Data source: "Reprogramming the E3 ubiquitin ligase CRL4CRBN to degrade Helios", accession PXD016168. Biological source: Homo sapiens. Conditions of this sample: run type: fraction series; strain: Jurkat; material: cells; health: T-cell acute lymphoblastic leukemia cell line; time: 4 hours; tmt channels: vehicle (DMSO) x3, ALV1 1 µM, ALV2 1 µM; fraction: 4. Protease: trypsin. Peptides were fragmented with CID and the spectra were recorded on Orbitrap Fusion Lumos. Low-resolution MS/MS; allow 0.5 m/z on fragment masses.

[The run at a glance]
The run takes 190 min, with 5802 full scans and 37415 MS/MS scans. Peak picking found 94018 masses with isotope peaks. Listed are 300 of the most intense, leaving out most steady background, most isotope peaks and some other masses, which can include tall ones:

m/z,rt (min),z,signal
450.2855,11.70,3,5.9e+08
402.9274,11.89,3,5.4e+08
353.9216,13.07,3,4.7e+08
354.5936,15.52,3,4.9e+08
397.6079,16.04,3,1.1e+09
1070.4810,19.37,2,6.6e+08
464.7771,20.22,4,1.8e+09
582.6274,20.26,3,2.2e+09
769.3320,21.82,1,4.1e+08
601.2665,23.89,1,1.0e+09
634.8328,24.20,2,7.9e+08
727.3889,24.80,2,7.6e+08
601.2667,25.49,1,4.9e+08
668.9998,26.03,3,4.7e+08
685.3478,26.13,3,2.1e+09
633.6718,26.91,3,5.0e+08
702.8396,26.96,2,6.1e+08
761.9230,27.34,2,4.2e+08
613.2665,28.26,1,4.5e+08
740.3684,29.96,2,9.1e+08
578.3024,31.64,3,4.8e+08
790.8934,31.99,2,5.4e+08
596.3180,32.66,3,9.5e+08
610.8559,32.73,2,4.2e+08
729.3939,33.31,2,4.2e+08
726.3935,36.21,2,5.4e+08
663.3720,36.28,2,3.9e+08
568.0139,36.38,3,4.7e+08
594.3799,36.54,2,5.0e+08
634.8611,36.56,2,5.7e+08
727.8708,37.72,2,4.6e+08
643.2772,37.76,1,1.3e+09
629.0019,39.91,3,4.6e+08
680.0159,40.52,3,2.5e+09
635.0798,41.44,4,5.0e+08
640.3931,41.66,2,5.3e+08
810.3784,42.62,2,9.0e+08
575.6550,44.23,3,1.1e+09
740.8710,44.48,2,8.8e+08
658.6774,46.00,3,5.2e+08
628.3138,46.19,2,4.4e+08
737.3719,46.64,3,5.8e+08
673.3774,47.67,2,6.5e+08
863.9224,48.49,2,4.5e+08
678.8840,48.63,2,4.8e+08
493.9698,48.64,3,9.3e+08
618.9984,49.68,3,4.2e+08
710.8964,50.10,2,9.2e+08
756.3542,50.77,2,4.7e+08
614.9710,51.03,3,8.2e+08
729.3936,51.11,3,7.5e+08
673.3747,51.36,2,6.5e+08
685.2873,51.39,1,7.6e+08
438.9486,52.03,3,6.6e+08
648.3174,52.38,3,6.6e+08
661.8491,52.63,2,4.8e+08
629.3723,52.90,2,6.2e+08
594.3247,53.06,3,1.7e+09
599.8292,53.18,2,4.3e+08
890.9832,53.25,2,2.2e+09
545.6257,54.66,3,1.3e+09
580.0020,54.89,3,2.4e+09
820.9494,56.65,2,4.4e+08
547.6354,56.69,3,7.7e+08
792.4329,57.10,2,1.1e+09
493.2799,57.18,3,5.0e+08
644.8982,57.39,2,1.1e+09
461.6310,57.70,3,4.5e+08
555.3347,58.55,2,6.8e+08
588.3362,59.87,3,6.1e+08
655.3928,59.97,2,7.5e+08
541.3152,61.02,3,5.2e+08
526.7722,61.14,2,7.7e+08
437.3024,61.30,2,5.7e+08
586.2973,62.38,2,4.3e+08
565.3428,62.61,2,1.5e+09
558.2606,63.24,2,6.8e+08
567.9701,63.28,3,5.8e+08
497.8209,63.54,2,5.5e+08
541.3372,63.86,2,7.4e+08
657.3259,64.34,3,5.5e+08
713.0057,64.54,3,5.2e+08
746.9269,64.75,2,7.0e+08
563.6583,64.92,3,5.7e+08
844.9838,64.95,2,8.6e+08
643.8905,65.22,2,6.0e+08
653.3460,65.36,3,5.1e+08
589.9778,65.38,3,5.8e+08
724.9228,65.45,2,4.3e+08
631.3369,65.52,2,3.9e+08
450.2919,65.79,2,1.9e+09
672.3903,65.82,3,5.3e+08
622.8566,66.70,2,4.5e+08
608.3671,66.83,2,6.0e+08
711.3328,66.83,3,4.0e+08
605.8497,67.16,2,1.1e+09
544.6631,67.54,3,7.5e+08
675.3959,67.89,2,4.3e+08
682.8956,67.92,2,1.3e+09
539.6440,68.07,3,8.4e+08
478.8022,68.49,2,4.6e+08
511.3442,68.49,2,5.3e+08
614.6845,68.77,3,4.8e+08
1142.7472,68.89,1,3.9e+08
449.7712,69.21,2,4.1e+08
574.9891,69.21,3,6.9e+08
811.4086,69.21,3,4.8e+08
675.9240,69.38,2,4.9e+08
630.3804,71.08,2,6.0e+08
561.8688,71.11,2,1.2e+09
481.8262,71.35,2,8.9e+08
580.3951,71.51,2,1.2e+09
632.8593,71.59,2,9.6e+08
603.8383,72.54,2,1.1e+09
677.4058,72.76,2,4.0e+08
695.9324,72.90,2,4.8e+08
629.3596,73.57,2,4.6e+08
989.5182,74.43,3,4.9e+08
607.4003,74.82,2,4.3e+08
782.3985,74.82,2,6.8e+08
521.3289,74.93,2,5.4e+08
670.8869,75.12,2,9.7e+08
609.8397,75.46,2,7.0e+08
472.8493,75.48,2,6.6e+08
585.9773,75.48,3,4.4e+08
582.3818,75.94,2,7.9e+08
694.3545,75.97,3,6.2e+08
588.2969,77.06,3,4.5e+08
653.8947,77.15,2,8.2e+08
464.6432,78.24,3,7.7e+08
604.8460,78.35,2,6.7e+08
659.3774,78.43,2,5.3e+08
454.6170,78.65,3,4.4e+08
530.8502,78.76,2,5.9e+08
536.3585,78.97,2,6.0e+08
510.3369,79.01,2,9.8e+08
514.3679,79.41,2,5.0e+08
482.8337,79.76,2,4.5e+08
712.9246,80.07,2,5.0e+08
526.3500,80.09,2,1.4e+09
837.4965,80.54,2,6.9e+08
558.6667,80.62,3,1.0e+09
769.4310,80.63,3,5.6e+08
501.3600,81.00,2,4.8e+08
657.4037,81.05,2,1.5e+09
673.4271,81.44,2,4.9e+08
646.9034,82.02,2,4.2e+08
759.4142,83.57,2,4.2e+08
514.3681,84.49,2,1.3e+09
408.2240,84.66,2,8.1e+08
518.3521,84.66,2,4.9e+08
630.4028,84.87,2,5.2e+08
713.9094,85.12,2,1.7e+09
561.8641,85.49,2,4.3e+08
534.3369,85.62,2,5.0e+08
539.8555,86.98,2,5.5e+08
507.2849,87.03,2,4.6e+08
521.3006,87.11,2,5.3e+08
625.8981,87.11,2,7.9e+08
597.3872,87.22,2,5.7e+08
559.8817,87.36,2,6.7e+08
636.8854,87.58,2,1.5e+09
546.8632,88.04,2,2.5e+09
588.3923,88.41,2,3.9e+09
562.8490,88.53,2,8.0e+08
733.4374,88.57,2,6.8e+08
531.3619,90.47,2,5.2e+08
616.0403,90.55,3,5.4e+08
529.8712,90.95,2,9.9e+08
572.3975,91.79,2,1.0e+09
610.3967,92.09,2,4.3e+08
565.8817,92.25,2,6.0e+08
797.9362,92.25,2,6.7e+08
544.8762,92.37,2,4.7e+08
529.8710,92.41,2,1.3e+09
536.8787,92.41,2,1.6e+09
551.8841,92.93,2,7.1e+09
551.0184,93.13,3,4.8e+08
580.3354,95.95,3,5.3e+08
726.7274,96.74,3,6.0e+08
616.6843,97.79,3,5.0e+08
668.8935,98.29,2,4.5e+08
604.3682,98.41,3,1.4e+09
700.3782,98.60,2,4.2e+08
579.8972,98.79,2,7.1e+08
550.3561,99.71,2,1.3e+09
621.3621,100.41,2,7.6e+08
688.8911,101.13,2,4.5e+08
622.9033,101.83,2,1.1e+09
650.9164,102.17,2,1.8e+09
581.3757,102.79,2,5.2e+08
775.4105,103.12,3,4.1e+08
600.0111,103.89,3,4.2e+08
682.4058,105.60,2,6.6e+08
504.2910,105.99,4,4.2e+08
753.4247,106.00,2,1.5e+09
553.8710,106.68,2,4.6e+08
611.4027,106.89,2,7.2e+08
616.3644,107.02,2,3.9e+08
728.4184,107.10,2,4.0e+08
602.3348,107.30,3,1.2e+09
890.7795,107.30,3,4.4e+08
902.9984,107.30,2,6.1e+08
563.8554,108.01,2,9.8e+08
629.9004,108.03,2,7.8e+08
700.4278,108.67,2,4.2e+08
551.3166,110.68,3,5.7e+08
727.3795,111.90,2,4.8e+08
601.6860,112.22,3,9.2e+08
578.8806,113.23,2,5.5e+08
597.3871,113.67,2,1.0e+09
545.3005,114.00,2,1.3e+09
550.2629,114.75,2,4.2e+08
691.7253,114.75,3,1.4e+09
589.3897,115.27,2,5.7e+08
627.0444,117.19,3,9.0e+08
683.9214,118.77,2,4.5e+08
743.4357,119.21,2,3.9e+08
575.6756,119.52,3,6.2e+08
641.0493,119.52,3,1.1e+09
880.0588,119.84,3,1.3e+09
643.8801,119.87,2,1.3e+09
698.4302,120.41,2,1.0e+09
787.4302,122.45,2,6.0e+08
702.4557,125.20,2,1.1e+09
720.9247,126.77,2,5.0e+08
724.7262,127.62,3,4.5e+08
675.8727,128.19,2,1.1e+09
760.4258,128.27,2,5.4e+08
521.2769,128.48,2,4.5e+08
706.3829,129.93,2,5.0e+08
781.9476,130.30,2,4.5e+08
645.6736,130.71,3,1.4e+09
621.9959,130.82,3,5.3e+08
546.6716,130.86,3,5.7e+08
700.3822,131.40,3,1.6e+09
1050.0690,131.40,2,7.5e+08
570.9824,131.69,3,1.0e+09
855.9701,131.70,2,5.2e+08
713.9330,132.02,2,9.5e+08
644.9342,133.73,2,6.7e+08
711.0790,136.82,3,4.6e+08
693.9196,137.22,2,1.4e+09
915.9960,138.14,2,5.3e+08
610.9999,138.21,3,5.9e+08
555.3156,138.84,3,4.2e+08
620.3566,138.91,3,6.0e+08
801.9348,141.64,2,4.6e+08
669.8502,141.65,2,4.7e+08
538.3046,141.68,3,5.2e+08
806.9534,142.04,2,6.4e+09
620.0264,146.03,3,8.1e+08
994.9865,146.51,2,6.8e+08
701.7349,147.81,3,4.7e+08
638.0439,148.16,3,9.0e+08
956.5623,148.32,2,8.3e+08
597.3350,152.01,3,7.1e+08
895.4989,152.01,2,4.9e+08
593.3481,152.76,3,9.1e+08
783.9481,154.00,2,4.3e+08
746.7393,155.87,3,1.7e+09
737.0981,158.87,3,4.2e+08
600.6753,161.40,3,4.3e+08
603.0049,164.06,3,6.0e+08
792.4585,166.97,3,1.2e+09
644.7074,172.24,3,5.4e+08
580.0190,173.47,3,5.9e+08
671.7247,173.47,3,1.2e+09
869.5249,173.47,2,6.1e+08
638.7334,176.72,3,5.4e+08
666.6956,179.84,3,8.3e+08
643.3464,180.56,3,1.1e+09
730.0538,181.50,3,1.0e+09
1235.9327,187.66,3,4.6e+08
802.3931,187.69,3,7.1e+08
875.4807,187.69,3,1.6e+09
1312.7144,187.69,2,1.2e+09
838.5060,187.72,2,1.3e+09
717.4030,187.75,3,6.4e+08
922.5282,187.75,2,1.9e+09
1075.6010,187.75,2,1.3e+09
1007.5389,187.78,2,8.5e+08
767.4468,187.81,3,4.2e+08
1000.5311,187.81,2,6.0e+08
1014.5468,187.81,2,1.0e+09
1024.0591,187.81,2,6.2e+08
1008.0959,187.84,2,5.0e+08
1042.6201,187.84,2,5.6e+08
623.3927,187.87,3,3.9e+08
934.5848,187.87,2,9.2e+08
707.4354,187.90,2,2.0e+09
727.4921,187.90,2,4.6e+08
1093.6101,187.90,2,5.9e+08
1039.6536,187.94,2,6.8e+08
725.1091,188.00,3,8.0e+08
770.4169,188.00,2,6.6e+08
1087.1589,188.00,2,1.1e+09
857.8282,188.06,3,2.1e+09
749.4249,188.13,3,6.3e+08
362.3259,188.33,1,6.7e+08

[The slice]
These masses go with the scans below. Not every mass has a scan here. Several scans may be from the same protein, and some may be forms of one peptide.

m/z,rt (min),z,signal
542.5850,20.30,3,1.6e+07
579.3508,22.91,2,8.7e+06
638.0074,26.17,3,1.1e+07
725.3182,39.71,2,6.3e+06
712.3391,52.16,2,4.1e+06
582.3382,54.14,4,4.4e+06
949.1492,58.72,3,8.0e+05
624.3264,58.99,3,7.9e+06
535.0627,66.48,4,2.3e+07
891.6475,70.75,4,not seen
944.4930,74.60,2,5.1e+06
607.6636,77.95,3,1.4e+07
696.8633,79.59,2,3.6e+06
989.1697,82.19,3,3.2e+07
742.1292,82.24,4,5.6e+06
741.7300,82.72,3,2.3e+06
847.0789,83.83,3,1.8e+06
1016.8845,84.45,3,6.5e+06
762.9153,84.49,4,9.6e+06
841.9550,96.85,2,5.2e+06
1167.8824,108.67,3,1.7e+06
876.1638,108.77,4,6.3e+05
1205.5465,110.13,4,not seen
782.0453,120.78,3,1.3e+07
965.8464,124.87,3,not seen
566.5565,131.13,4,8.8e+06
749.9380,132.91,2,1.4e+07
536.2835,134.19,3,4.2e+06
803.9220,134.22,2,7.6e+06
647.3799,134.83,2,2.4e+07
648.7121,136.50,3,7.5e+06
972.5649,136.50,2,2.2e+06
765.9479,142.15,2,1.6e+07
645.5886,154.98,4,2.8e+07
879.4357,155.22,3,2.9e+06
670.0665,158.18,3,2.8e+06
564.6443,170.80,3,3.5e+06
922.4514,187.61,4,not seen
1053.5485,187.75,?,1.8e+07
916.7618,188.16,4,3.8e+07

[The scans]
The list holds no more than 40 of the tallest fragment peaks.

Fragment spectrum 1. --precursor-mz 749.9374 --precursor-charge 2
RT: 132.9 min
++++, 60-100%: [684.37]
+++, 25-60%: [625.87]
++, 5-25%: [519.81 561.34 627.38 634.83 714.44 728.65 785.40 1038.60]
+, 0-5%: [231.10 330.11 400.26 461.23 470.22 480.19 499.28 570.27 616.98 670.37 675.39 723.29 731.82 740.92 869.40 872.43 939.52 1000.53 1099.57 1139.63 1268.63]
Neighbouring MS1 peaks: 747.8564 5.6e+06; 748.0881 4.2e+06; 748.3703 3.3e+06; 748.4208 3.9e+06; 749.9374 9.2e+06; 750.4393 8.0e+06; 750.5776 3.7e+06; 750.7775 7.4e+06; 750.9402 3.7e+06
First choice: [TMT6plex]-AVVQSPQVTEVL, probability 99%
From: MAP7 domain-containing protein 1 (MAP7D1, Q3KQU3)
Marked peaks: 231.10 y2, 461.23 y4, 785.40 y7, 872.43 y8, 1000.53 y9, 1099.57 y10, 400.26 b2, 499.28 b3, 627.38 b4, 714.44 b5, 939.52 b7, 1038.60 b8, 1139.63 b9, 1268.63 b10, 670.37 y6-H2O, 740.92 precursor-H2O++

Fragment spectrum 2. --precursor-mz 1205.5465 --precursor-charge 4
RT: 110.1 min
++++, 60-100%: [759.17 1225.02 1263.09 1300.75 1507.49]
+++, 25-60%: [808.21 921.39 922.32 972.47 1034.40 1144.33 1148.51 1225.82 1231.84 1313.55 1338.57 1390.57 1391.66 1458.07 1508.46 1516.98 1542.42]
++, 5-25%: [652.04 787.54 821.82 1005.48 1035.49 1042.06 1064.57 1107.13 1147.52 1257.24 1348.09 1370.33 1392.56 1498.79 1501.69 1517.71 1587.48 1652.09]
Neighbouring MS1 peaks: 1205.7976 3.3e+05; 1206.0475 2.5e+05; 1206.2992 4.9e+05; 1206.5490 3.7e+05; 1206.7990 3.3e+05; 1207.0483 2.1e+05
First choice: [TMT6plex]-K[TMT6plex]GEEEVTAVDGYETDHQDYC[Carbamidomethyl]EVC[Carbamidomethyl]QQGGEIILC[Carbamidomethyl]DTC[Carbamidomethyl]PR, probability 99%
From: Chromodomain-helicase-DNA-binding protein 4 (CHD4, Q14839)
Marked peaks: 808.21 y6, 921.39 y7, 1034.40 y8, 1147.52 y9, 1390.57 y12, 1542.42 y25++, 1652.09 y27++, 652.04 b8++, 759.17 b10++, 787.54 b11++, 1313.55 b19++, 1458.07 b21++, 972.47 b21+++, 1507.49 b22++, 1005.48 b22+++, 1587.48 b23++, 1225.02 b28+++, 1501.69 y13-NH3, 1231.84 b18++ or b7, 1498.79 b10-H2O or b22-NH3++, 1516.98 b10 or b35+++, 922.32 y7 isotope, 1035.49 y8 isotope, 1391.66 y12 isotope

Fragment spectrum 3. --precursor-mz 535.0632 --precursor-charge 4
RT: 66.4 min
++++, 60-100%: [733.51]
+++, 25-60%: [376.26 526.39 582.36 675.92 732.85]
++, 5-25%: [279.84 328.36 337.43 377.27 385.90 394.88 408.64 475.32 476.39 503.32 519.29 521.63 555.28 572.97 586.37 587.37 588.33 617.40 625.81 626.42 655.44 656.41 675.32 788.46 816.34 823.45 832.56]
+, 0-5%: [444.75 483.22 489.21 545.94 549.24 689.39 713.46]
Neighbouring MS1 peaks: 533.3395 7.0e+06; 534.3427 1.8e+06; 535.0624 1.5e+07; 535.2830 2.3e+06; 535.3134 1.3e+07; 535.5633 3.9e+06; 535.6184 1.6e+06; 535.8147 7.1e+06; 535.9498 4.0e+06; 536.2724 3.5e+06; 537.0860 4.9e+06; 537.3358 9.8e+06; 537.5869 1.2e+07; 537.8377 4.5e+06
First choice: [TMT6plex]-LERPPETPTVDPTVK[TMT6plex], probability 99%
From: Chromodomain-helicase-DNA-binding protein 4 (CHD4, Q14839)
Marked peaks: 376.26 y1, 475.32 y2, 337.43 y4++, 788.46 y5, 394.88 y5++, 625.81 b9++, 675.32 b10++, 732.85 b11++, 655.44 y4-H2O, 377.27 y1 isotope

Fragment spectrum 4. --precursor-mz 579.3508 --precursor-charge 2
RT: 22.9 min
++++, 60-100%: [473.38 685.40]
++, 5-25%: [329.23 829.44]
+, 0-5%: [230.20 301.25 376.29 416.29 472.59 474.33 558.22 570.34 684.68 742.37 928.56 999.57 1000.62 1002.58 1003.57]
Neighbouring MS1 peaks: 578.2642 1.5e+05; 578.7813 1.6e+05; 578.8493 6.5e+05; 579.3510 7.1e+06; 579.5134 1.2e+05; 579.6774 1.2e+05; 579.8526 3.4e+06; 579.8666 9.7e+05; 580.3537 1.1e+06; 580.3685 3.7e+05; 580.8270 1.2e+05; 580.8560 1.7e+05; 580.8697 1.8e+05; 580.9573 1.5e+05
First choice: [TMT6plex]-VSGPDPK[TMT6plex], probability 99%
From: Ubiquitin-like modifier-activating enzyme 1 (UBA1, P22314)
Marked peaks: 376.29 y1, 685.40 y4, 742.37 y5, 829.44 y6, 329.23 b1, 416.29 b2, 301.25 a1, 473.38 y2 or b3

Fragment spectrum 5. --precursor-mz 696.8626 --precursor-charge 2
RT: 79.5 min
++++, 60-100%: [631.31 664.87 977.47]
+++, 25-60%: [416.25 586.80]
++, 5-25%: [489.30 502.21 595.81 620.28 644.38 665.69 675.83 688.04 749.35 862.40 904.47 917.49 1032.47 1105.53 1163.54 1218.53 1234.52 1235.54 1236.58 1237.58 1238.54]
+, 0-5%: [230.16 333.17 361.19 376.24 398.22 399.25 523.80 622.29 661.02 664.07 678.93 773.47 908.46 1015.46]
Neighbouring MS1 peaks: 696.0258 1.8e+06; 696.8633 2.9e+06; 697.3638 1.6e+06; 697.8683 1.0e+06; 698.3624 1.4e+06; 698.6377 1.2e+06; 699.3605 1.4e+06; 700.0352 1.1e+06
First choice: [TMT6plex]-MQMEIDQLR, probability 99%
From: Liprin-alpha-3 (PPFIA3, O75145)
Marked peaks: 416.25 y3, 644.38 y5, 773.47 y6, 904.47 y7, 1032.47 y8, 361.19 b1, 489.30 b2, 620.28 b3, 749.35 b4, 862.40 b5, 977.47 b6, 1105.53 b7, 1218.53 b8, 398.22 y3-H2O, 1015.46 y8-NH3, 333.17 a1, 688.04 precursor-H2O++

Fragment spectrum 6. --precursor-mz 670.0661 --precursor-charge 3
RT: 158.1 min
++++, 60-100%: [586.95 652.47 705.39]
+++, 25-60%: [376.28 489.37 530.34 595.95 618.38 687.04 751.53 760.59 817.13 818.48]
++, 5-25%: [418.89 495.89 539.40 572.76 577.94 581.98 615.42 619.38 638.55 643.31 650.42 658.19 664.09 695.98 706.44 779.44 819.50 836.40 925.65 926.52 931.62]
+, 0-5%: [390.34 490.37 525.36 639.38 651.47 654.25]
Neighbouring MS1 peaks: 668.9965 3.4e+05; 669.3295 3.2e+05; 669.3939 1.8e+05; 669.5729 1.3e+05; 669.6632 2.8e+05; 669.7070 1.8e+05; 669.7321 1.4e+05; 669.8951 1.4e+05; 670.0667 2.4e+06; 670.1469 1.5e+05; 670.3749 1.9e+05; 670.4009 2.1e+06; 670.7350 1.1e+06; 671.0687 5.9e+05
First choice: [TMT6plex]-LIGHEGPGSLLSELK[TMT6plex], probability 99%
From: Insulin-degrading enzyme (IDE, P14735)
Marked peaks: 376.28 y1, 489.37 y2, 618.38 y3, 705.39 y4, 818.48 y5, 931.62 y6, 586.95 y9++, 615.42 y10++, 650.42 b4, 779.44 b5, 390.34 b5++, 836.40 b6, 418.89 b6++, 495.89 b8++, 539.40 b9++, 595.95 b10++, 652.47 b11++, 695.98 b12++, 760.59 b13++, 817.13 b14++, 577.94 y9-H2O++, 530.34 b9-H2O++, 643.31 b11-H2O++, 687.04 b12-H2O++, 751.53 b13-H2O++ or a5, 664.09 precursor-H2O+++, 490.37 y2 isotope, 619.38 y3 isotope, 651.47 b4 isotope, 706.44 y4 isotope, 819.50 y5 isotope

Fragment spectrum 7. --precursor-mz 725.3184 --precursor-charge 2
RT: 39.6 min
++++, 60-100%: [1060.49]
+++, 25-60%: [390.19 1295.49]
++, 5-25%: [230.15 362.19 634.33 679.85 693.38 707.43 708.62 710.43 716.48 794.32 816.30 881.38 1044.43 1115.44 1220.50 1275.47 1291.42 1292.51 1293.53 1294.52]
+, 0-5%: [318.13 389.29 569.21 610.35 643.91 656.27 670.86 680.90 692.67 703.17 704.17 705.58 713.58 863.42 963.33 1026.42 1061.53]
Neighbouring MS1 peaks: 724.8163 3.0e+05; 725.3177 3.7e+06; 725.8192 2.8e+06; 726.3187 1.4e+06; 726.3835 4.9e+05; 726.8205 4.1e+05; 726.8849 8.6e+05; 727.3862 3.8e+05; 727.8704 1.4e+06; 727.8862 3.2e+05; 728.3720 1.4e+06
First choice: [TMT6plex]-C[Carbamidomethyl]PFC[Carbamidomethyl]SYAC[Carbamidomethyl]R, probability 99%
From: Zinc finger protein Helios (IKZF2, Q9UKS7)
Marked peaks: 569.21 y4, 656.27 y5, 816.30 y6, 963.33 y7, 1060.49 y8, 390.19 b1, 634.33 b3, 794.32 b4, 881.38 b5, 1044.43 b6, 1115.44 b7, 1275.47 b8, 318.13 y2-NH3, 863.42 b5-H2O, 1026.42 b6-H2O, 362.19 a1, 716.48 precursor-H2O++, 1061.53 y8 isotope

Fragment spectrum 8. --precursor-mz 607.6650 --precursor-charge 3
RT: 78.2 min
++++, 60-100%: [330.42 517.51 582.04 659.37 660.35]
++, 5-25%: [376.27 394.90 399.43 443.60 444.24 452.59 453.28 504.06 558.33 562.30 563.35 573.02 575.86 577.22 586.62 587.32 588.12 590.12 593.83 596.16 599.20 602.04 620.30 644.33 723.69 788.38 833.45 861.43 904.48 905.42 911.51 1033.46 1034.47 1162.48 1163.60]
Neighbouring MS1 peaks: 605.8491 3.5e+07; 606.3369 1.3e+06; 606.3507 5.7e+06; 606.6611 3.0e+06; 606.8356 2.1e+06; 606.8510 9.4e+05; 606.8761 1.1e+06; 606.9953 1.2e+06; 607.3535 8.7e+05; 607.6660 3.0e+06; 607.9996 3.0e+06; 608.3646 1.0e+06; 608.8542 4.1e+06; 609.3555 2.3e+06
First choice: [TMT6plex]-TNLTSSAEEPWK[TMT6plex], probability 99%
From: Lysine-specific demethylase 6A (KDM6A, O15550)
Marked peaks: 376.27 y1, 562.30 y2, 788.38 y4, 394.90 y4++, 558.33 b3, 833.45 b6, 904.48 b7, 452.59 b7++, 1033.46 b8, 517.51 b8++, 330.42 y3++ or b4++, 444.24 b7-H2O++ or b7-NH3++, 573.02 b9-H2O++ or y8-H2O++, 582.04 y8++ or b9++, 659.37 y3 or b4, 1162.48 y8 or b9

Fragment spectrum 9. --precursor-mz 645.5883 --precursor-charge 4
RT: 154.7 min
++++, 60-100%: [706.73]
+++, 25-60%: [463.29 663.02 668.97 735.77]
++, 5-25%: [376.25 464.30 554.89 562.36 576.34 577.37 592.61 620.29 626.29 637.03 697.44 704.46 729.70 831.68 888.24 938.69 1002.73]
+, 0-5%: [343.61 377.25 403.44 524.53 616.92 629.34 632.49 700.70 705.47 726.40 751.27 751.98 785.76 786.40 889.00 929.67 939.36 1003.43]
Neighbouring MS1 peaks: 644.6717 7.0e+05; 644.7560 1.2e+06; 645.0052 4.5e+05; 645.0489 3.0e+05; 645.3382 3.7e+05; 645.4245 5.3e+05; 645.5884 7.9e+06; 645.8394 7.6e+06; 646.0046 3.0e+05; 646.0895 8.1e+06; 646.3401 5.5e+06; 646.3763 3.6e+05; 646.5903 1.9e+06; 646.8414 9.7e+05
First choice: [TMT6plex]-FHPEHFVC[Carbamidomethyl]AFC[Carbamidomethyl]LTQLSK[TMT6plex], probability 99%
From: Leupaxin (LPXN, O60711)
Marked peaks: 376.25 y1, 463.29 y2, 576.34 y3, 704.46 y4, 562.36 b7++, 751.27 b10++, 888.24 b12++, 938.69 b13++, 626.29 b13+++, 1002.73 b14++, 706.73 b15+++, 735.77 b16+++, 620.29 b13-H2O+++, 668.97 b14+++ or b9-H2O++, 464.30 y2 isotope, 577.37 y3 isotope, 705.47 y4 isotope

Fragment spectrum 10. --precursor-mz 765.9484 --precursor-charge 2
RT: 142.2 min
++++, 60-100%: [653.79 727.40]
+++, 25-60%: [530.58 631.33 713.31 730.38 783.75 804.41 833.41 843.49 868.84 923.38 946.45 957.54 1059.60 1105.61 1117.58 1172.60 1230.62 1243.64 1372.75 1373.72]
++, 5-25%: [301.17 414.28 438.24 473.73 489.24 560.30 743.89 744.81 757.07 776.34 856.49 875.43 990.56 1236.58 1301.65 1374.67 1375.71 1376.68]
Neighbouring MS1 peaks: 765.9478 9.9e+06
First choice: [TMT6plex]-ALC[Carbamidomethyl]TEAALIALR, probability 99%
From: ATPase family AAA domain-containing protein 2B (ATAD2B, Q9ULI0)
Marked peaks: 727.40 y7, 856.49 y8, 957.54 y9, 1117.58 y10, 1230.62 y11, 301.17 b1, 414.28 b2, 804.41 b5, 875.43 b6, 946.45 b7, 1059.60 b8, 1172.60 b9, 1243.64 b10, 776.34 a5, 757.07 precursor-H2O++

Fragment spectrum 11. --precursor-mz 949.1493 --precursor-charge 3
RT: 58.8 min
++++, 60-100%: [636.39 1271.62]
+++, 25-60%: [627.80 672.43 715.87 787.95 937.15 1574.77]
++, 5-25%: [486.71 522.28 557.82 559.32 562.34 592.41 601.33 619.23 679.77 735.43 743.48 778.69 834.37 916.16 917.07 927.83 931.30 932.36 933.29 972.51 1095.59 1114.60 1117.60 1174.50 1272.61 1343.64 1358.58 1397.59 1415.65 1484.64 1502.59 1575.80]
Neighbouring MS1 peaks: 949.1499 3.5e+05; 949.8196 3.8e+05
First choice: [TMT6plex]-AASAAAASAAAASAASGSPGPGEGSAGGEK[TMT6plex], probability 99%
From: Transcription intermediary factor 1-beta (TRIM28, Q13263)
Marked peaks: 562.34 y3, 619.23 y4, 834.37 y7, 1117.60 y10, 559.32 y10++, 1174.50 y11, 1271.62 y12, 636.39 y12++, 1358.58 y13, 679.77 y13++, 1415.65 y14, 1502.59 y15, 937.15 y20++, 601.33 b5, 743.48 b7, 972.51 b10, 486.71 b10++, 522.28 b11++, 1114.60 b12, 557.82 b12++, 1343.64 b15, 715.87 b16++, 1574.77 b18, 787.95 b18++, 1397.59 y14-H2O, 1484.64 y15-H2O, 735.43 b17-H2O++, 672.43 b15++ or b6, 1575.80 b18 isotope

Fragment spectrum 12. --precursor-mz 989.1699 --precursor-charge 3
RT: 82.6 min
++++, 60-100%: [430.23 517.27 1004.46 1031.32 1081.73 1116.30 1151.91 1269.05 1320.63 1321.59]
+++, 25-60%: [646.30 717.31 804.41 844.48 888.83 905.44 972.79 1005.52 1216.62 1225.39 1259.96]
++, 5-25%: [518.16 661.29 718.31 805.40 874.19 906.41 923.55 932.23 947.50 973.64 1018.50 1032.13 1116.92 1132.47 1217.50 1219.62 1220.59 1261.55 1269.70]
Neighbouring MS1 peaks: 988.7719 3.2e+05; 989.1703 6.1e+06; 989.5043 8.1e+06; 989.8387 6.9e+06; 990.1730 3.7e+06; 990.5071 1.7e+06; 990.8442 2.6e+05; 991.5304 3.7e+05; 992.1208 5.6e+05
First choice: [TMT6plex]-GTTATSAQANSTPTSVASVVTSAESPASR, probability 99%
From: Transcriptional repressor p66-alpha (GATAD2A, Q86YP4)
Marked peaks: 430.23 y4, 517.27 y5, 646.30 y6, 717.31 y7, 804.41 y8, 905.44 y9, 1004.46 y10, 1261.55 y13, 874.19 y18++, 661.29 b5, 947.50 b8, 1018.50 b9, 1132.47 b10, 1219.62 b11, 1320.63 b12, 888.83 b17++, 932.23 b18++, 1031.32 b20++, 1081.73 b21++, 1225.39 b24++, 1269.05 b25++, 1116.30 b22-H2O++, 518.16 y5 isotope, 718.31 y7 isotope, 805.40 y8 isotope, 906.41 y9 isotope, 1005.52 y10 isotope, 1321.59 b12 isotope

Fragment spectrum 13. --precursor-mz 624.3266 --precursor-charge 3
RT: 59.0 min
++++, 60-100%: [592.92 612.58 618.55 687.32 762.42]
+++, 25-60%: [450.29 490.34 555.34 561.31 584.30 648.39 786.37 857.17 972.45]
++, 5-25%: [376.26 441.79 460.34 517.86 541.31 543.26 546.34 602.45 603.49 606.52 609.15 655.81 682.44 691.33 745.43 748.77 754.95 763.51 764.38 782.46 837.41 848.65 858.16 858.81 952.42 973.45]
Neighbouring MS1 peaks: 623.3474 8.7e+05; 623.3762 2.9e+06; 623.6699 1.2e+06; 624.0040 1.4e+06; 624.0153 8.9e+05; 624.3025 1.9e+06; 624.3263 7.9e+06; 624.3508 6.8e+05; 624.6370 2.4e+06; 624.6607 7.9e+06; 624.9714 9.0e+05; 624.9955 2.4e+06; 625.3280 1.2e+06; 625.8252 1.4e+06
First choice: [TMT6plex]-NPMDVWHNSANK[TMT6plex], probability 99%
From: ATPase family AAA domain-containing protein 2B (ATAD2B, Q9ULI0)
Marked peaks: 376.26 y1, 490.34 y2, 561.31 y3, 648.39 y4, 762.42 y5, 450.29 y6++, 592.92 y8++, 764.38 y11++, 687.32 b4, 786.37 b5, 972.45 b6, 555.34 b7++, 612.58 b8++, 655.81 b9++, 691.33 b10++, 745.43 y5-NH3, 546.34 b7-H2O++, 682.44 b10-H2O++, 543.26 y7++ or y3-H2O, 618.55 precursor-H2O+++, 763.51 y5 isotope, 973.45 b6 isotope

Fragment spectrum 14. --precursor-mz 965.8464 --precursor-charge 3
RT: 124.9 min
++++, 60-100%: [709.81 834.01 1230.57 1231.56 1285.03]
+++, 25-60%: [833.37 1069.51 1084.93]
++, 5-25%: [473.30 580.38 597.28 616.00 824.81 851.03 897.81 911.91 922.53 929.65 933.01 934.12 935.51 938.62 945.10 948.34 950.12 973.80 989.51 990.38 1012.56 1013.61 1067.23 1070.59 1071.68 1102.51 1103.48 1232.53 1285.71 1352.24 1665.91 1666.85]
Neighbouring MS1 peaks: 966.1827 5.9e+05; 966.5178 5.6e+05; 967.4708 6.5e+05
First choice: [TMT6plex]-EEETEAAIGAPPTATEGPETK[TMT6plex]PVL, probability 90%
From: Transcription intermediary factor 1-beta (TRIM28, Q13263)
Marked peaks: 1012.56 y7, 1069.51 y8, 1665.91 y14, 833.37 y14++, 897.81 y16++, 1102.51 b8, 580.38 b9++, 1230.57 b10, 616.00 b10++, 1285.03 b21++, 945.10 y17-H2O++, 989.51 b7 or y18++, 1013.61 y7 isotope, 1070.59 y8 isotope, 1103.48 b8 isotope, 1231.56 b10 isotope

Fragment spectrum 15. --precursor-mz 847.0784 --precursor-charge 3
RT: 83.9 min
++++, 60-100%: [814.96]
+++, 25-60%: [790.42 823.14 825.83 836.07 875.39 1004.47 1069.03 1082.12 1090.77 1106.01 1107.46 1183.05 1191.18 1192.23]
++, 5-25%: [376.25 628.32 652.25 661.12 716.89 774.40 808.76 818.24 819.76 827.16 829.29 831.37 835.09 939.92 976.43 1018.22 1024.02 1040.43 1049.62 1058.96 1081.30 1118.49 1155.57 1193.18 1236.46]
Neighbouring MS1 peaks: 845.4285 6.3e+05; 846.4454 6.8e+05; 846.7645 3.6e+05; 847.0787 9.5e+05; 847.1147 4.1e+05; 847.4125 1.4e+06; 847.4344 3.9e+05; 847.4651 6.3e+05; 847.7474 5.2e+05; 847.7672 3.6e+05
First choice: [TMT6plex]-VAQYVVREEEMGEEEEVER, probability 99%
From: Chromodomain-helicase-DNA-binding protein 4 (CHD4, Q14839)
Marked peaks: 661.12 y5, 976.43 y8, 1107.46 y9, 1236.46 y10, 825.83 y13++, 1106.01 y18++, 652.25 b9++, 716.89 b10++, 939.92 b14++, 1004.47 b15++, 1069.03 b16++, 1118.49 b17++, 1183.05 b18++, 790.42 y6 or b5, 875.39 y14++ or b13++

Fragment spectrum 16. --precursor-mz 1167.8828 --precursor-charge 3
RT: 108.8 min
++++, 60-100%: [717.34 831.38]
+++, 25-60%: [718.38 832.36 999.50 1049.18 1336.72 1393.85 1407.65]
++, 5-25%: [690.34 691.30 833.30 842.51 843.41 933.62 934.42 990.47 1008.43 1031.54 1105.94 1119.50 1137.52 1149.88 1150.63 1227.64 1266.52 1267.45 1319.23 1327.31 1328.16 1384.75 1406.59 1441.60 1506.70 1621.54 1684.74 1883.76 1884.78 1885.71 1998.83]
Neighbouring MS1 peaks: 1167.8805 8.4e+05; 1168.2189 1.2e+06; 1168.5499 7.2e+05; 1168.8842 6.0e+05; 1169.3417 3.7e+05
First choice: [TMT6plex]-ENFASTEEESSNESLLVNSSSSLNPEQTSR, probability 90%
From: ATPase family AAA domain-containing protein 2B (ATAD2B, Q9ULI0)
Marked peaks: 717.34 y6, 831.38 y7, 1406.59 y13, 691.30 b4, 1008.43 b7, 1137.52 b8, 1266.52 b9, 842.51 b13++, 1883.76 b15, 1105.94 b18++, 990.47 b7-H2O, 1119.50 b8-H2O, 933.62 b15-H2O++, 1327.31 b23-H2O++, 1031.54 y9 or y19++, 1441.60 y27++ or b25++, 718.38 y6 isotope, 832.36 y7 isotope, 1267.45 b9 isotope, 1884.78 b15 isotope

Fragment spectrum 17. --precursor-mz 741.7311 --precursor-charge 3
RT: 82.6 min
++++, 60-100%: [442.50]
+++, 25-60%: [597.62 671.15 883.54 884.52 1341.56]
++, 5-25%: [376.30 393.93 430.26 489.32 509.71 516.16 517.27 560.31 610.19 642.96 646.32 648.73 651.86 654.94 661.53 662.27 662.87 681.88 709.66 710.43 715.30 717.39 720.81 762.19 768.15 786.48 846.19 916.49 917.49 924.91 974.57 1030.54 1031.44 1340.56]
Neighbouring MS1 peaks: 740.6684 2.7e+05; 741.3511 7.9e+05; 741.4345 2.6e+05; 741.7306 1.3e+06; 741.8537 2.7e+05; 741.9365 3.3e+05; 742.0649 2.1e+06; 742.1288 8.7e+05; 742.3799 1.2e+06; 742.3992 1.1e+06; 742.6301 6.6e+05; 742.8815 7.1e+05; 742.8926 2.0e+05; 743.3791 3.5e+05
First choice: [TMT6plex]-DSQVGTVNYM[Oxidation]PPEAIK[TMT6plex], probability 99%
From: Dual specificity protein kinase TTK (TTK, P33981)
Marked peaks: 376.30 y1, 489.32 y2, 786.48 y5, 393.93 y5++, 883.54 y6, 442.50 y6++, 916.49 b7, 1340.56 b10, 671.15 b10++, 768.15 b12++, 924.91 b15++, 710.43 b11-H2O++, 516.16 b8++ or y7++, 560.31 b3 or y3, 597.62 y8++ or b9++, 662.27 b10-H2O++ or b10-NH3++, 1030.54 y7 or b8

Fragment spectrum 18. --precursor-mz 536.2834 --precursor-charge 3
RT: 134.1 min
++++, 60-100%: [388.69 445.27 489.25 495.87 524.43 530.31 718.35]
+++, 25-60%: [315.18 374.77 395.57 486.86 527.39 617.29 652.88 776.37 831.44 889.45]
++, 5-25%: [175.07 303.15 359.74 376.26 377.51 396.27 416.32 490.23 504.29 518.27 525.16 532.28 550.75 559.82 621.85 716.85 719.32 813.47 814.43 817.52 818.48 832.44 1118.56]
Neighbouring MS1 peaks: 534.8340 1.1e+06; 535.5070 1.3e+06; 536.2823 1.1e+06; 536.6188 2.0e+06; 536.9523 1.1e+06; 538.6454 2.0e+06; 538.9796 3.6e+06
First choice: [TMT6plex]-MGNPFLTQWQR, probability 99%
From: Beta-adrenergic receptor kinase 1 (GRK2, P25098)
Marked peaks: 175.07 y1, 303.15 y2, 489.25 y3, 617.29 y4, 718.35 y5, 359.74 y5++, 831.44 y6, 416.32 y6++, 532.28 b3, 315.18 b4++, 776.37 b5, 388.69 b5++, 889.45 b6, 445.27 b6++, 495.87 b7++, 1118.56 b8, 559.82 b8++, 652.88 b9++, 716.85 b10++, 813.47 y6-H2O, 486.86 b7-H2O++, 550.75 b8-H2O++, 504.29 a3, 530.31 precursor-H2O+++, 490.23 y3 isotope, 719.32 y5 isotope, 832.44 y6 isotope

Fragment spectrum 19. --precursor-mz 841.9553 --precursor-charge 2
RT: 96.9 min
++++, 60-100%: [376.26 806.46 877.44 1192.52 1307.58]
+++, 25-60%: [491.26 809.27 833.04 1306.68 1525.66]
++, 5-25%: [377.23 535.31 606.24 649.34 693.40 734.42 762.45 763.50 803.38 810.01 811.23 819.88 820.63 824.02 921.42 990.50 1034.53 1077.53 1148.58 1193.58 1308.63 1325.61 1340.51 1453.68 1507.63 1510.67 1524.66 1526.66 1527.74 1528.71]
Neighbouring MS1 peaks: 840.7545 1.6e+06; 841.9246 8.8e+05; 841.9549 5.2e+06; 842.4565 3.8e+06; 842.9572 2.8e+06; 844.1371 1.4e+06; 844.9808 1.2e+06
First choice: [TMT6plex]-FGTNIDLSDDK[TMT6plex], probability 99%
From: Lysine-specific demethylase 6A (KDM6A, O15550)
Marked peaks: 376.26 y1, 491.26 y2, 606.24 y3, 693.40 y4, 806.46 y5, 921.42 y6, 1034.53 y7, 1148.58 y8, 1306.68 y10, 377.23 b1, 535.31 b3, 649.34 b4, 762.45 b5, 877.44 b6, 990.50 b7, 1077.53 b8, 1192.52 b9, 1307.58 b10, 734.42 a5, 833.04 precursor-H2O++, 763.50 b5 isotope, 1193.58 b9 isotope, 1308.63 b10 isotope

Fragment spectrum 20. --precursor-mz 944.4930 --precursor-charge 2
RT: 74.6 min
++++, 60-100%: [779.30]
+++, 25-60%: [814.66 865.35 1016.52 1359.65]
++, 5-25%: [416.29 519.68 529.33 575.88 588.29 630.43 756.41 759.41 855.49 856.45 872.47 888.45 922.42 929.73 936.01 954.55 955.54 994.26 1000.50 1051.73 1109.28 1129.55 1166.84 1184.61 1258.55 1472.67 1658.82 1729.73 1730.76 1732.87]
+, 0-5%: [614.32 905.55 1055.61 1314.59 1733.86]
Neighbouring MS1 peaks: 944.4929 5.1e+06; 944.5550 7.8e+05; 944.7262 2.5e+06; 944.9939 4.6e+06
First choice: [TMT6plex]-WITEEQPNSATNLR, probability 99%
From: Protein ELYS (AHCTF1, Q8WYP5)
Marked peaks: 872.47 y8, 1000.50 y9, 1129.55 y10, 1258.55 y11, 1359.65 y12, 1472.67 y13, 416.29 b1, 529.33 b2, 630.43 b3, 759.41 b4, 888.45 b5, 1016.52 b6, 1314.59 b9, 855.49 y8-NH3, 856.45 y8-NH3 isotope

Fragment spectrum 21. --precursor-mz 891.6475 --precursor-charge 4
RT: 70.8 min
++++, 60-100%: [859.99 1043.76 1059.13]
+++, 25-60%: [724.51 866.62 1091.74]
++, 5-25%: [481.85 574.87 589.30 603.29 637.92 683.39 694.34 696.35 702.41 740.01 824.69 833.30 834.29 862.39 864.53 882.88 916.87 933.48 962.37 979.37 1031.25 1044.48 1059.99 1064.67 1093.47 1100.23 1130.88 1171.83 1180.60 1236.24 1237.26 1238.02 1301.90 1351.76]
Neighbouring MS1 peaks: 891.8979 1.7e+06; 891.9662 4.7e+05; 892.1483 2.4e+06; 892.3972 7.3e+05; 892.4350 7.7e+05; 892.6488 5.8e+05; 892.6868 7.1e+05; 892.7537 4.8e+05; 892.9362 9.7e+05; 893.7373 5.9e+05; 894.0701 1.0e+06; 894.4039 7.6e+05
First choice: [TMT6plex]-C[Carbamidomethyl]EEGQEEGGC[Carbamidomethyl]LPRPQC[Carbamidomethyl]PQEC[Carbamidomethyl]AC[Carbamidomethyl]LDTVVR, probability 99%
From: Slit homolog 1 protein (SLIT1, O75093)
Marked peaks: 589.30 y5, 702.41 y6, 862.39 y7, 933.48 y8, 1093.47 y9, 724.51 y12++, 916.87 y15++, 1043.76 y17++, 1100.23 y18++, 1237.26 y21++, 1301.90 y22++, 833.30 b5, 962.37 b6, 481.85 b6++, 574.87 b8++, 683.39 b10++, 866.62 b13++, 979.37 b15++, 1059.13 b16++, 1236.24 b19++, 1351.76 b21++, 834.29 b5 isotope

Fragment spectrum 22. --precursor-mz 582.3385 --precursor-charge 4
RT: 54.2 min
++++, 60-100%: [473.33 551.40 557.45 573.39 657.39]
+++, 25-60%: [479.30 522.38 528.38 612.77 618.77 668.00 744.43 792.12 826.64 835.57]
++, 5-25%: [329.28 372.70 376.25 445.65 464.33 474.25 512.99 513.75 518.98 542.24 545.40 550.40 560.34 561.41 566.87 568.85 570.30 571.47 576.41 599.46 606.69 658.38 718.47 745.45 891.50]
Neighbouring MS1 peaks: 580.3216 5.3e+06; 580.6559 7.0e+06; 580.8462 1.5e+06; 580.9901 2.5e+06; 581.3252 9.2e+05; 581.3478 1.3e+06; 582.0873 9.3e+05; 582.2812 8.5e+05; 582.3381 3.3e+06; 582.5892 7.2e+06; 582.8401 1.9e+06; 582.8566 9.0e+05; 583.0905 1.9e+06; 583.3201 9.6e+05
First choice: unidentified

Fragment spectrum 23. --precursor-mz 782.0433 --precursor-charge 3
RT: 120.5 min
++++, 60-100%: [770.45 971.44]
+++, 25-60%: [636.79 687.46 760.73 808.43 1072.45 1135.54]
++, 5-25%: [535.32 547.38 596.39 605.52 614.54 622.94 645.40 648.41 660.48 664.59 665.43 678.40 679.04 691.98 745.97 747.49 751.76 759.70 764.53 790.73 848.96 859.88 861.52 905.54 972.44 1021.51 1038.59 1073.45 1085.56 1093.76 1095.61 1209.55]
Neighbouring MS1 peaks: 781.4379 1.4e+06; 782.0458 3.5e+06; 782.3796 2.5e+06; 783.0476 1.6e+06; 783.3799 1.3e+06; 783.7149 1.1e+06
First choice: [TMT6plex]-FGILSNC[Carbamidomethyl]NHTYC[Carbamidomethyl]LSC[Carbamidomethyl]IR, probability 99%
From: E3 ubiquitin-protein ligase makorin-2 (MKRN2, Q9H000)
Marked peaks: 535.32 y4, 648.41 y5, 808.43 y6, 971.44 y7, 1072.45 y8, 1209.55 y9, 605.52 y9++, 547.38 b3, 660.48 b4, 747.49 b5, 861.52 b6, 1021.51 b7, 1135.54 b8, 636.79 b9++, 687.46 b10++, 848.96 b12++, 905.54 b13++, 1085.56 b16++, 678.40 b10-H2O++, 972.44 y7 isotope, 1073.45 y8 isotope

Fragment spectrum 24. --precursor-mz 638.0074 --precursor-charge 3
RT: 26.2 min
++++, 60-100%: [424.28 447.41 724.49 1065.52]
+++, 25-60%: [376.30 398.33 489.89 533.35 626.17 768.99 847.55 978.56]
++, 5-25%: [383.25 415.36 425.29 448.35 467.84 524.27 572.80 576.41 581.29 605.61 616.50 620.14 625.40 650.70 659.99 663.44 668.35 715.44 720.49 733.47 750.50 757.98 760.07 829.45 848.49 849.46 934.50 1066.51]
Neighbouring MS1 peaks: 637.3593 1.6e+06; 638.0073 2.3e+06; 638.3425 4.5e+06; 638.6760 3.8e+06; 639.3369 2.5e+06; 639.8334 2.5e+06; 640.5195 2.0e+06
First choice: [TMT6plex]-PAPPQEESPSSEAK[TMT6plex], probability 99%
From: MAP7 domain-containing protein 1 (MAP7D1, Q3KQU3)
Marked peaks: 376.30 y1, 447.41 y2, 576.41 y3, 663.44 y4, 750.50 y5, 847.55 y6, 424.28 y6++, 934.50 y7, 467.84 y7++, 757.98 y12++, 398.33 b2, 720.49 b5, 849.46 b6, 978.56 b7, 489.89 b7++, 1065.52 b8, 533.35 b8++, 625.40 b10++, 768.99 b13++, 829.45 y6-H2O, 572.80 b9-H2O++, 616.50 b10-H2O++, 659.99 b11-H2O++, 724.49 b12-H2O++, 760.07 b13-H2O++, 733.47 b12++ or y5-NH3, 448.35 y2 isotope, 848.49 y6 isotope, 1066.51 b8 isotope

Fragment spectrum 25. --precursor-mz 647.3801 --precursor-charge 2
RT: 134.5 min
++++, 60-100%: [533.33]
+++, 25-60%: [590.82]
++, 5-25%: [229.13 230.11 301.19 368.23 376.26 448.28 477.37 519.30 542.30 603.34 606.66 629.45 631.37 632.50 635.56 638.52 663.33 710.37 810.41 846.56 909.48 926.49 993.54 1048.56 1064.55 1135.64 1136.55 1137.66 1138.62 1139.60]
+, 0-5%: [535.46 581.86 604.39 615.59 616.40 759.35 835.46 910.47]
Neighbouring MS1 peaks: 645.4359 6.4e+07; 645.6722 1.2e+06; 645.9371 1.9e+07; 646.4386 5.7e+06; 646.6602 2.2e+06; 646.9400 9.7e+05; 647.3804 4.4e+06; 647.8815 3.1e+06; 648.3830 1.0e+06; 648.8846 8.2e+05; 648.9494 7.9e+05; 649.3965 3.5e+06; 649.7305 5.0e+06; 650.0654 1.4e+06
First choice: [TMT6plex]-AFSQFVRPL, probability 99%
From: Chromodomain-helicase-DNA-binding protein 4 (CHD4, Q14839)
Marked peaks: 229.13 y2, 631.37 y5, 759.35 y6, 846.56 y7, 993.54 y8, 301.19 b1, 448.28 b2, 535.46 b3, 663.33 b4, 810.41 b5, 909.48 b6, 533.33 b7++, 581.86 b8++, 368.23 y3-NH3, 1048.56 b7-NH3, 638.52 precursor-H2O++, 910.47 b6 isotope

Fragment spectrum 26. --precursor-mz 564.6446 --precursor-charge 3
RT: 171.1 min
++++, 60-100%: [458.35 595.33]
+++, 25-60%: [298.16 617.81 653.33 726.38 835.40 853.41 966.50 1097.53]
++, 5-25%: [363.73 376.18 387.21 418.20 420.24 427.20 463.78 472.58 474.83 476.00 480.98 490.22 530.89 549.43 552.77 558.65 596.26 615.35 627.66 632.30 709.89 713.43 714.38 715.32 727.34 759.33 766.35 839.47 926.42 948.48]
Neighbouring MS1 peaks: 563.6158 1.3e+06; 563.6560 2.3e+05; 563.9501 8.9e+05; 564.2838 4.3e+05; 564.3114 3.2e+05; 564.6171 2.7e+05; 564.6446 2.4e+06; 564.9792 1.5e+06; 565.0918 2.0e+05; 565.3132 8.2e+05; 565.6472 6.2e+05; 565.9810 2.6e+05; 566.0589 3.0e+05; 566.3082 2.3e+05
First choice: [TMT6plex]-MEYLSLMHAIVR, probability 99%
From: NCK-interacting protein with SH3 domain (NCKIPSD, Q9NZQ3)
Marked peaks: 387.21 y3, 458.35 y4, 595.33 y5, 298.16 y5++, 726.38 y6, 363.73 y6++, 839.47 y7, 420.24 y7++, 926.42 y8, 463.78 y8++, 490.22 b2, 766.35 b4, 853.41 b5, 427.20 b5++, 966.50 b6, 1097.53 b7, 549.43 b7++, 617.81 b8++, 709.89 b10++, 759.33 b11++, 835.40 b5-H2O, 948.48 b6-H2O, 474.83 b6-H2O++, 653.33 b3 or b9++, 558.65 precursor-H2O+++, 596.26 y5 isotope, 727.34 y6 isotope

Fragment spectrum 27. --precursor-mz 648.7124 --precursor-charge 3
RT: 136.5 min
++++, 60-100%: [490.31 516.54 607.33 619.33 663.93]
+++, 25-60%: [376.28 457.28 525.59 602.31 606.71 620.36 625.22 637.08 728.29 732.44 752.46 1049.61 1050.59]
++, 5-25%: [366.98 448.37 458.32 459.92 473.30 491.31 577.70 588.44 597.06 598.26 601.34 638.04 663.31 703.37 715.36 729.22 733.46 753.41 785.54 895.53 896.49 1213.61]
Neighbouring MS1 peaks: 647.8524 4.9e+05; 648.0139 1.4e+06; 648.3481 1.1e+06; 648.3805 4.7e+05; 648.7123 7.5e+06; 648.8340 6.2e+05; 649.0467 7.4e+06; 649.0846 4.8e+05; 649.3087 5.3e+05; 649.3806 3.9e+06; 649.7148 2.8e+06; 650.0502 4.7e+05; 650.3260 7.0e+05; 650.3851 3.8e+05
First choice: [TMT6plex]-LNPPTPSIYLENK[TMT6plex], probability 99%
From: Lysine-specific demethylase 6A (KDM6A, O15550) (or a close relative)
Marked peaks: 376.28 y1, 490.31 y2, 619.33 y3, 732.44 y4, 366.98 y4++, 895.53 y5, 448.37 y5++, 597.06 y8++, 457.28 b2, 752.46 b5, 1049.61 b8, 525.59 b8++, 607.33 b9++, 663.31 b10++, 728.29 b11++, 473.30 y2-NH3, 601.34 y3-H2O, 602.31 y3-NH3, 715.36 y4-NH3, 459.92 b7-H2O++, 516.54 b8-H2O++, 458.32 b2 isotope, 491.31 y2 isotope, 620.36 y3 isotope

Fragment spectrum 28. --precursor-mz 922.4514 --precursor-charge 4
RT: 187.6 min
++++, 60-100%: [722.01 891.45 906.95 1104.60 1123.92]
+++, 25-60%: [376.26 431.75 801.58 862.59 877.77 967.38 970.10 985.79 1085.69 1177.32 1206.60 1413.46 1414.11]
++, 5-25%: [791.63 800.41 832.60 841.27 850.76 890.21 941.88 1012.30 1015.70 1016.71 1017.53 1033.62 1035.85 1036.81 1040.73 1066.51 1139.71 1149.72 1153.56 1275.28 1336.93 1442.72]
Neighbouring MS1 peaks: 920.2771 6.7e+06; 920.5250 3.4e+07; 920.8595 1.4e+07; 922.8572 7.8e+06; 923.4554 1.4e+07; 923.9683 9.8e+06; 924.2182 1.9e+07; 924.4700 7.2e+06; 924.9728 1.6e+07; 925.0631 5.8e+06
First choice: [TMT6plex]-HGFESGDFVSFSEVQGMVELNGNQPM[Oxidation]EIK[TMT6plex], probability 90%
From: Ubiquitin-like modifier-activating enzyme 1 (UBA1, P22314)
Marked peaks: 376.26 y1, 862.59 y5, 431.75 y5++, 1104.60 y7, 967.38 y15++, 877.77 b14++, 941.88 b15++, 1035.85 b17++, 1085.69 b18++, 1206.60 b20++, 1413.46 b24++

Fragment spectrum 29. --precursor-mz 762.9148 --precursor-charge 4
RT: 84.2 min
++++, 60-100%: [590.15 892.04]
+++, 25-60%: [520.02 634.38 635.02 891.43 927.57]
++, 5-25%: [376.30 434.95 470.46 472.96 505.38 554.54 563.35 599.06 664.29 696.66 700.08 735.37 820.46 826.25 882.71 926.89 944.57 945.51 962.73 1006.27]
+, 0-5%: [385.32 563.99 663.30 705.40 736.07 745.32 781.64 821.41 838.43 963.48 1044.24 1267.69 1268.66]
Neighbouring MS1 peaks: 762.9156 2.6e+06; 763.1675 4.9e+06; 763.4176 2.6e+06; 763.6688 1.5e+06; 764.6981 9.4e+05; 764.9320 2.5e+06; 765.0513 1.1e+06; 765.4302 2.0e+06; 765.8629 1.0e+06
First choice: [TMT6plex]-SVPAGGAVAVSAAPGSAAPAAGSAPAAAEEK[TMT6plex], probability 90%
From: Large ribosomal subunit protein P2 (RPLP2, P05387)
Marked peaks: 376.30 y1, 505.38 y2, 634.38 y3, 705.40 y4, 944.57 y7, 472.96 y7++, 700.08 y13++, 735.37 y14++, 891.43 y18++, 926.89 y19++, 962.73 y20++, 1006.27 y21++, 434.95 b8++, 470.46 b9++, 520.02 b10++, 563.35 b11++, 599.06 b12++, 1267.69 b13, 826.25 b18++, 882.71 y18-H2O++, 781.64 b17-H2O++, 1044.24 b24-H2O++

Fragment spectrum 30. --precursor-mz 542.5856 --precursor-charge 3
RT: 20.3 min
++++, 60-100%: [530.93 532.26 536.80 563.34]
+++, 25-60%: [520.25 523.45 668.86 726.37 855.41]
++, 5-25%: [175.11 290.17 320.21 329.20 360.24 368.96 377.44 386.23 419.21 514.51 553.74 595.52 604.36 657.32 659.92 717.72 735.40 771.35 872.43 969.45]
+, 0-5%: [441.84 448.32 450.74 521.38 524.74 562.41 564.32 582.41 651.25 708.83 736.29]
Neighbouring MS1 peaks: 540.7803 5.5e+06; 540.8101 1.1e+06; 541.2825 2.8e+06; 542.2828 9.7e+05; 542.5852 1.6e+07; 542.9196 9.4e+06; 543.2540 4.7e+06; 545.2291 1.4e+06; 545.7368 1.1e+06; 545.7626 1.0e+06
First choice: [TMT6plex]-FADYENHTEDR, probability 99%
From: ATPase family AAA domain-containing protein 2B (ATAD2B, Q9ULI0)
Marked peaks: 175.11 y1, 290.17 y2, 419.21 y3, 520.25 y4, 657.32 y5, 329.20 y5++, 771.35 y6, 386.23 y6++, 450.74 y7++, 532.26 y8++, 448.32 b2, 563.34 b3, 855.41 b5, 969.45 b6, 553.74 b7++, 604.36 b8++, 668.86 b9++, 320.21 y5-H2O++, 441.84 y7-H2O++, 523.45 y8-H2O++, 595.52 b8-H2O++, 659.92 b9-H2O++, 726.37 b4 or b10++, 536.80 precursor-H2O+++, 521.38 y4 isotope, 564.32 b3 isotope

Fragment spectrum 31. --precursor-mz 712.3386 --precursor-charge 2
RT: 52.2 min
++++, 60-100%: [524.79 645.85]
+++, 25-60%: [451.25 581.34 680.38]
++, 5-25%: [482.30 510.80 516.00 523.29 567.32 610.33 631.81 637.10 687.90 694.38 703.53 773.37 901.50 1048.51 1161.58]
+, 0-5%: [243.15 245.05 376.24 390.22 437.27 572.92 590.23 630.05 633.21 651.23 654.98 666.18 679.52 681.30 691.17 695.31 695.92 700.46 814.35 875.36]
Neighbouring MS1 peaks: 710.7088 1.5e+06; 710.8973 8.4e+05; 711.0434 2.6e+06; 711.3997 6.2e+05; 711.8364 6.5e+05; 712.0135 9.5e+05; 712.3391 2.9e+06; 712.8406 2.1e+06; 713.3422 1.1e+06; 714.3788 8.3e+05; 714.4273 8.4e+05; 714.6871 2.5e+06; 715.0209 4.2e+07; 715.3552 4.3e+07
First choice: [TMT6plex]-DHQYQFLED, probability 99%
From: Transcription intermediary factor 1-beta (TRIM28, Q13263)
Marked peaks: 376.24 y3, 523.29 y4, 651.23 y5, 814.35 y6, 482.30 b2, 610.33 b3, 773.37 b4, 901.50 b5, 451.25 b5++, 1048.51 b6, 524.79 b6++, 1161.58 b7, 581.34 b7++, 645.85 b8++, 245.05 y2-H2O, 633.21 y5-H2O, 703.53 precursor-H2O++

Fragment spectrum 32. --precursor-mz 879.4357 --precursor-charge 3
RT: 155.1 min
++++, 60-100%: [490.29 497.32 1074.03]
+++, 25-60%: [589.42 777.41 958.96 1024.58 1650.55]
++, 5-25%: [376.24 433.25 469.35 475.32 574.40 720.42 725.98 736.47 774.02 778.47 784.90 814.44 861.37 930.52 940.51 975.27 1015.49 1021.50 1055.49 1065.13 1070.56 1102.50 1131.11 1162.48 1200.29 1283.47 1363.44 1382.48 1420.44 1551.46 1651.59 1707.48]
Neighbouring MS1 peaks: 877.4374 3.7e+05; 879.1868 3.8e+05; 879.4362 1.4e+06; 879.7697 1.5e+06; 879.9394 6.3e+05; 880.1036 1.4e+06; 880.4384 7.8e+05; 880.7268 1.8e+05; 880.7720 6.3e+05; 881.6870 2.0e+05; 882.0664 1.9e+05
First choice: [TMT6plex]-GPIPGYGSGFSSGGMDYGMVGGK[TMT6plex], probability 99%
From: Trinucleotide repeat-containing gene 6B protein (TNRC6B, Q9UPQ9)
Marked peaks: 376.24 y1, 433.25 y2, 490.29 y3, 589.42 y4, 720.42 y5, 777.41 y6, 940.51 y7, 1055.49 y8, 1070.56 y20++, 497.32 b3, 814.44 b6, 1015.49 b9, 1162.48 b10, 725.98 b14++, 958.96 b18++, 1024.58 b19++, 1074.03 b20++, 1102.50 b21++, 1131.11 b22++, 1065.13 b20-H2O++, 469.35 a3, 930.52 b17++ or a8, 778.47 y6 isotope

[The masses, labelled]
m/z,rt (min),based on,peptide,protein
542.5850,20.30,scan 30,[TMT6plex]-FADYENHTEDR,ATAD2B
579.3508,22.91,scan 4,[TMT6plex]-VSGPDPK[TMT6plex],UBA1
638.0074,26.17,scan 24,[TMT6plex]-PAPPQEESPSSEAK[TMT6plex],MAP7D1
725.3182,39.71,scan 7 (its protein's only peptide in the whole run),[TMT6plex]-C[Carbamidomethyl]PFC[Carbamidomethyl]SYAC[Carbamidomethyl]R,IKZF2 (rests on one peptide)
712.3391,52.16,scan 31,[TMT6plex]-DHQYQFLED,TRIM28
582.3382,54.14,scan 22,no label,-
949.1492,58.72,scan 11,[TMT6plex]-AASAAAASAAAASAASGSPGPGEGSAGGEK[TMT6plex],TRIM28
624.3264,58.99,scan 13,[TMT6plex]-NPMDVWHNSANK[TMT6plex],ATAD2B
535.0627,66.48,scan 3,[TMT6plex]-LERPPETPTVDPTVK[TMT6plex],CHD4
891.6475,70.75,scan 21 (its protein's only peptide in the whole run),[TMT6plex]-C[Carbamidomethyl]EEGQEEGGC[Carbamidomethyl]LPRPQC[Carbamidomethyl]PQEC[Carbamidomethyl]AC[Carbamidomethyl]LDTVVR,SLIT1 (rests on one peptide)
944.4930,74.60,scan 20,[TMT6plex]-WITEEQPNSATNLR,AHCTF1
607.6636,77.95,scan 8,[TMT6plex]-TNLTSSAEEPWK[TMT6plex],KDM6A
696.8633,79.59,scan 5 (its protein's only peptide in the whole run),[TMT6plex]-MQMEIDQLR,PPFIA3 (rests on one peptide)
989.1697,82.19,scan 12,[TMT6plex]-GTTATSAQANSTPTSVASVVTSAESPASR,GATAD2A
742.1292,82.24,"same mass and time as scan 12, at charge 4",[TMT6plex]-GTTATSAQANSTPTSVASVVTSAESPASR,GATAD2A
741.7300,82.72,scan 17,[TMT6plex]-DSQVGTVNYM[Oxidation]PPEAIK[TMT6plex],TTK
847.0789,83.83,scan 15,[TMT6plex]-VAQYVVREEEMGEEEEVER,CHD4
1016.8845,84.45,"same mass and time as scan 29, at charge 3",[TMT6plex]-SVPAGGAVAVSAAPGSAAPAAGSAPAAAEEK[TMT6plex],RPLP2
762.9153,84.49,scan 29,[TMT6plex]-SVPAGGAVAVSAAPGSAAPAAGSAPAAAEEK[TMT6plex],RPLP2
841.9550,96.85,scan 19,[TMT6plex]-FGTNIDLSDDK[TMT6plex],KDM6A
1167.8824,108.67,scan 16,[TMT6plex]-ENFASTEEESSNESLLVNSSSSLNPEQTSR,ATAD2B
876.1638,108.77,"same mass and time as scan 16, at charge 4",[TMT6plex]-ENFASTEEESSNESLLVNSSSSLNPEQTSR,ATAD2B
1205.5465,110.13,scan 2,[TMT6plex]-K[TMT6plex]GEEEVTAVDGYETDHQDYC[Carbamidomethyl]EVC[Carbamidomethyl]QQGGEIILC[Carbamidomethyl]DTC[Carbamidomethyl]PR,CHD4
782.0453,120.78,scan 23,[TMT6plex]-FGILSNC[Carbamidomethyl]NHTYC[Carbamidomethyl]LSC[Carbamidomethyl]IR,MKRN2
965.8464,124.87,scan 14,[TMT6plex]-EEETEAAIGAPPTATEGPETK[TMT6plex]PVL,TRIM28
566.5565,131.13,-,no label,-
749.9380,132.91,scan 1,[TMT6plex]-AVVQSPQVTEVL,MAP7D1
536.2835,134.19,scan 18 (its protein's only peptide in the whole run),[TMT6plex]-MGNPFLTQWQR,GRK2 (rests on one peptide)
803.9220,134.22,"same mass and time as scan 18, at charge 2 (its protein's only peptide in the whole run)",[TMT6plex]-MGNPFLTQWQR,GRK2 (rests on one peptide)
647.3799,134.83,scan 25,[TMT6plex]-AFSQFVRPL,CHD4
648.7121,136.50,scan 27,[TMT6plex]-LNPPTPSIYLENK[TMT6plex],KDM6A (or a close relative)
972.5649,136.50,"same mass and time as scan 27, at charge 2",[TMT6plex]-LNPPTPSIYLENK[TMT6plex],KDM6A (or a close relative)
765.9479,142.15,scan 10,[TMT6plex]-ALC[Carbamidomethyl]TEAALIALR,ATAD2B
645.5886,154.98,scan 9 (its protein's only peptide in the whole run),[TMT6plex]-FHPEHFVC[Carbamidomethyl]AFC[Carbamidomethyl]LTQLSK[TMT6plex],LPXN (rests on one peptide)
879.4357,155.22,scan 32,[TMT6plex]-GPIPGYGSGFSSGGMDYGMVGGK[TMT6plex],TNRC6B
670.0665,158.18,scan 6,[TMT6plex]-LIGHEGPGSLLSELK[TMT6plex],IDE
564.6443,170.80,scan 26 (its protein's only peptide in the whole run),[TMT6plex]-MEYLSLMHAIVR,NCKIPSD (rests on one peptide)
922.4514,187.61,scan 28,[TMT6plex]-HGFESGDFVSFSEVQGMVELNGNQPM[Oxidation]EIK[TMT6plex],UBA1
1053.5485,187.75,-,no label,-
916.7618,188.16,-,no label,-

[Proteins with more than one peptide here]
- Scans 1 and 24: 2 peptides of MAP7 domain-containing protein 1 (MAP7D1, Q3KQU3). These scans cover residues 79-92 and 830-841 of its 841 residues.
- Scans 2, 3, 15 and 25: 4 peptides of Chromodomain-helicase-DNA-binding protein 4 (CHD4, Q14839). These scans cover residues 180-188, 354-390, 697-711 and 1282-1300 of its 1912 residues.
- Scans 4 and 28: 2 peptides of Ubiquitin-like modifier-activating enzyme 1 (UBA1, P22314). These scans cover residues 12-18 and 240-268 of its 1058 residues.
- Scans 8, 19 and 27: 3 peptides of Lysine-specific demethylase 6A (KDM6A, O15550). These scans cover residues 622-633, 936-948 and 1084-1094 of its 1401 residues. 1 of the peptides could also come from a close relative.
- Scans 10, 13, 16 and 30: 4 peptides of ATPase family AAA domain-containing protein 2B (ATAD2B, Q9ULI0). These scans cover residues 615-626, 1118-1129, 1166-1176 and 1229-1258 of its 1458 residues.
- Scans 11, 14 and 31: 3 peptides of Transcription intermediary factor 1-beta (TRIM28, Q13263). These scans cover residues 2-31, 239-247 and 555-578 of its 835 residues.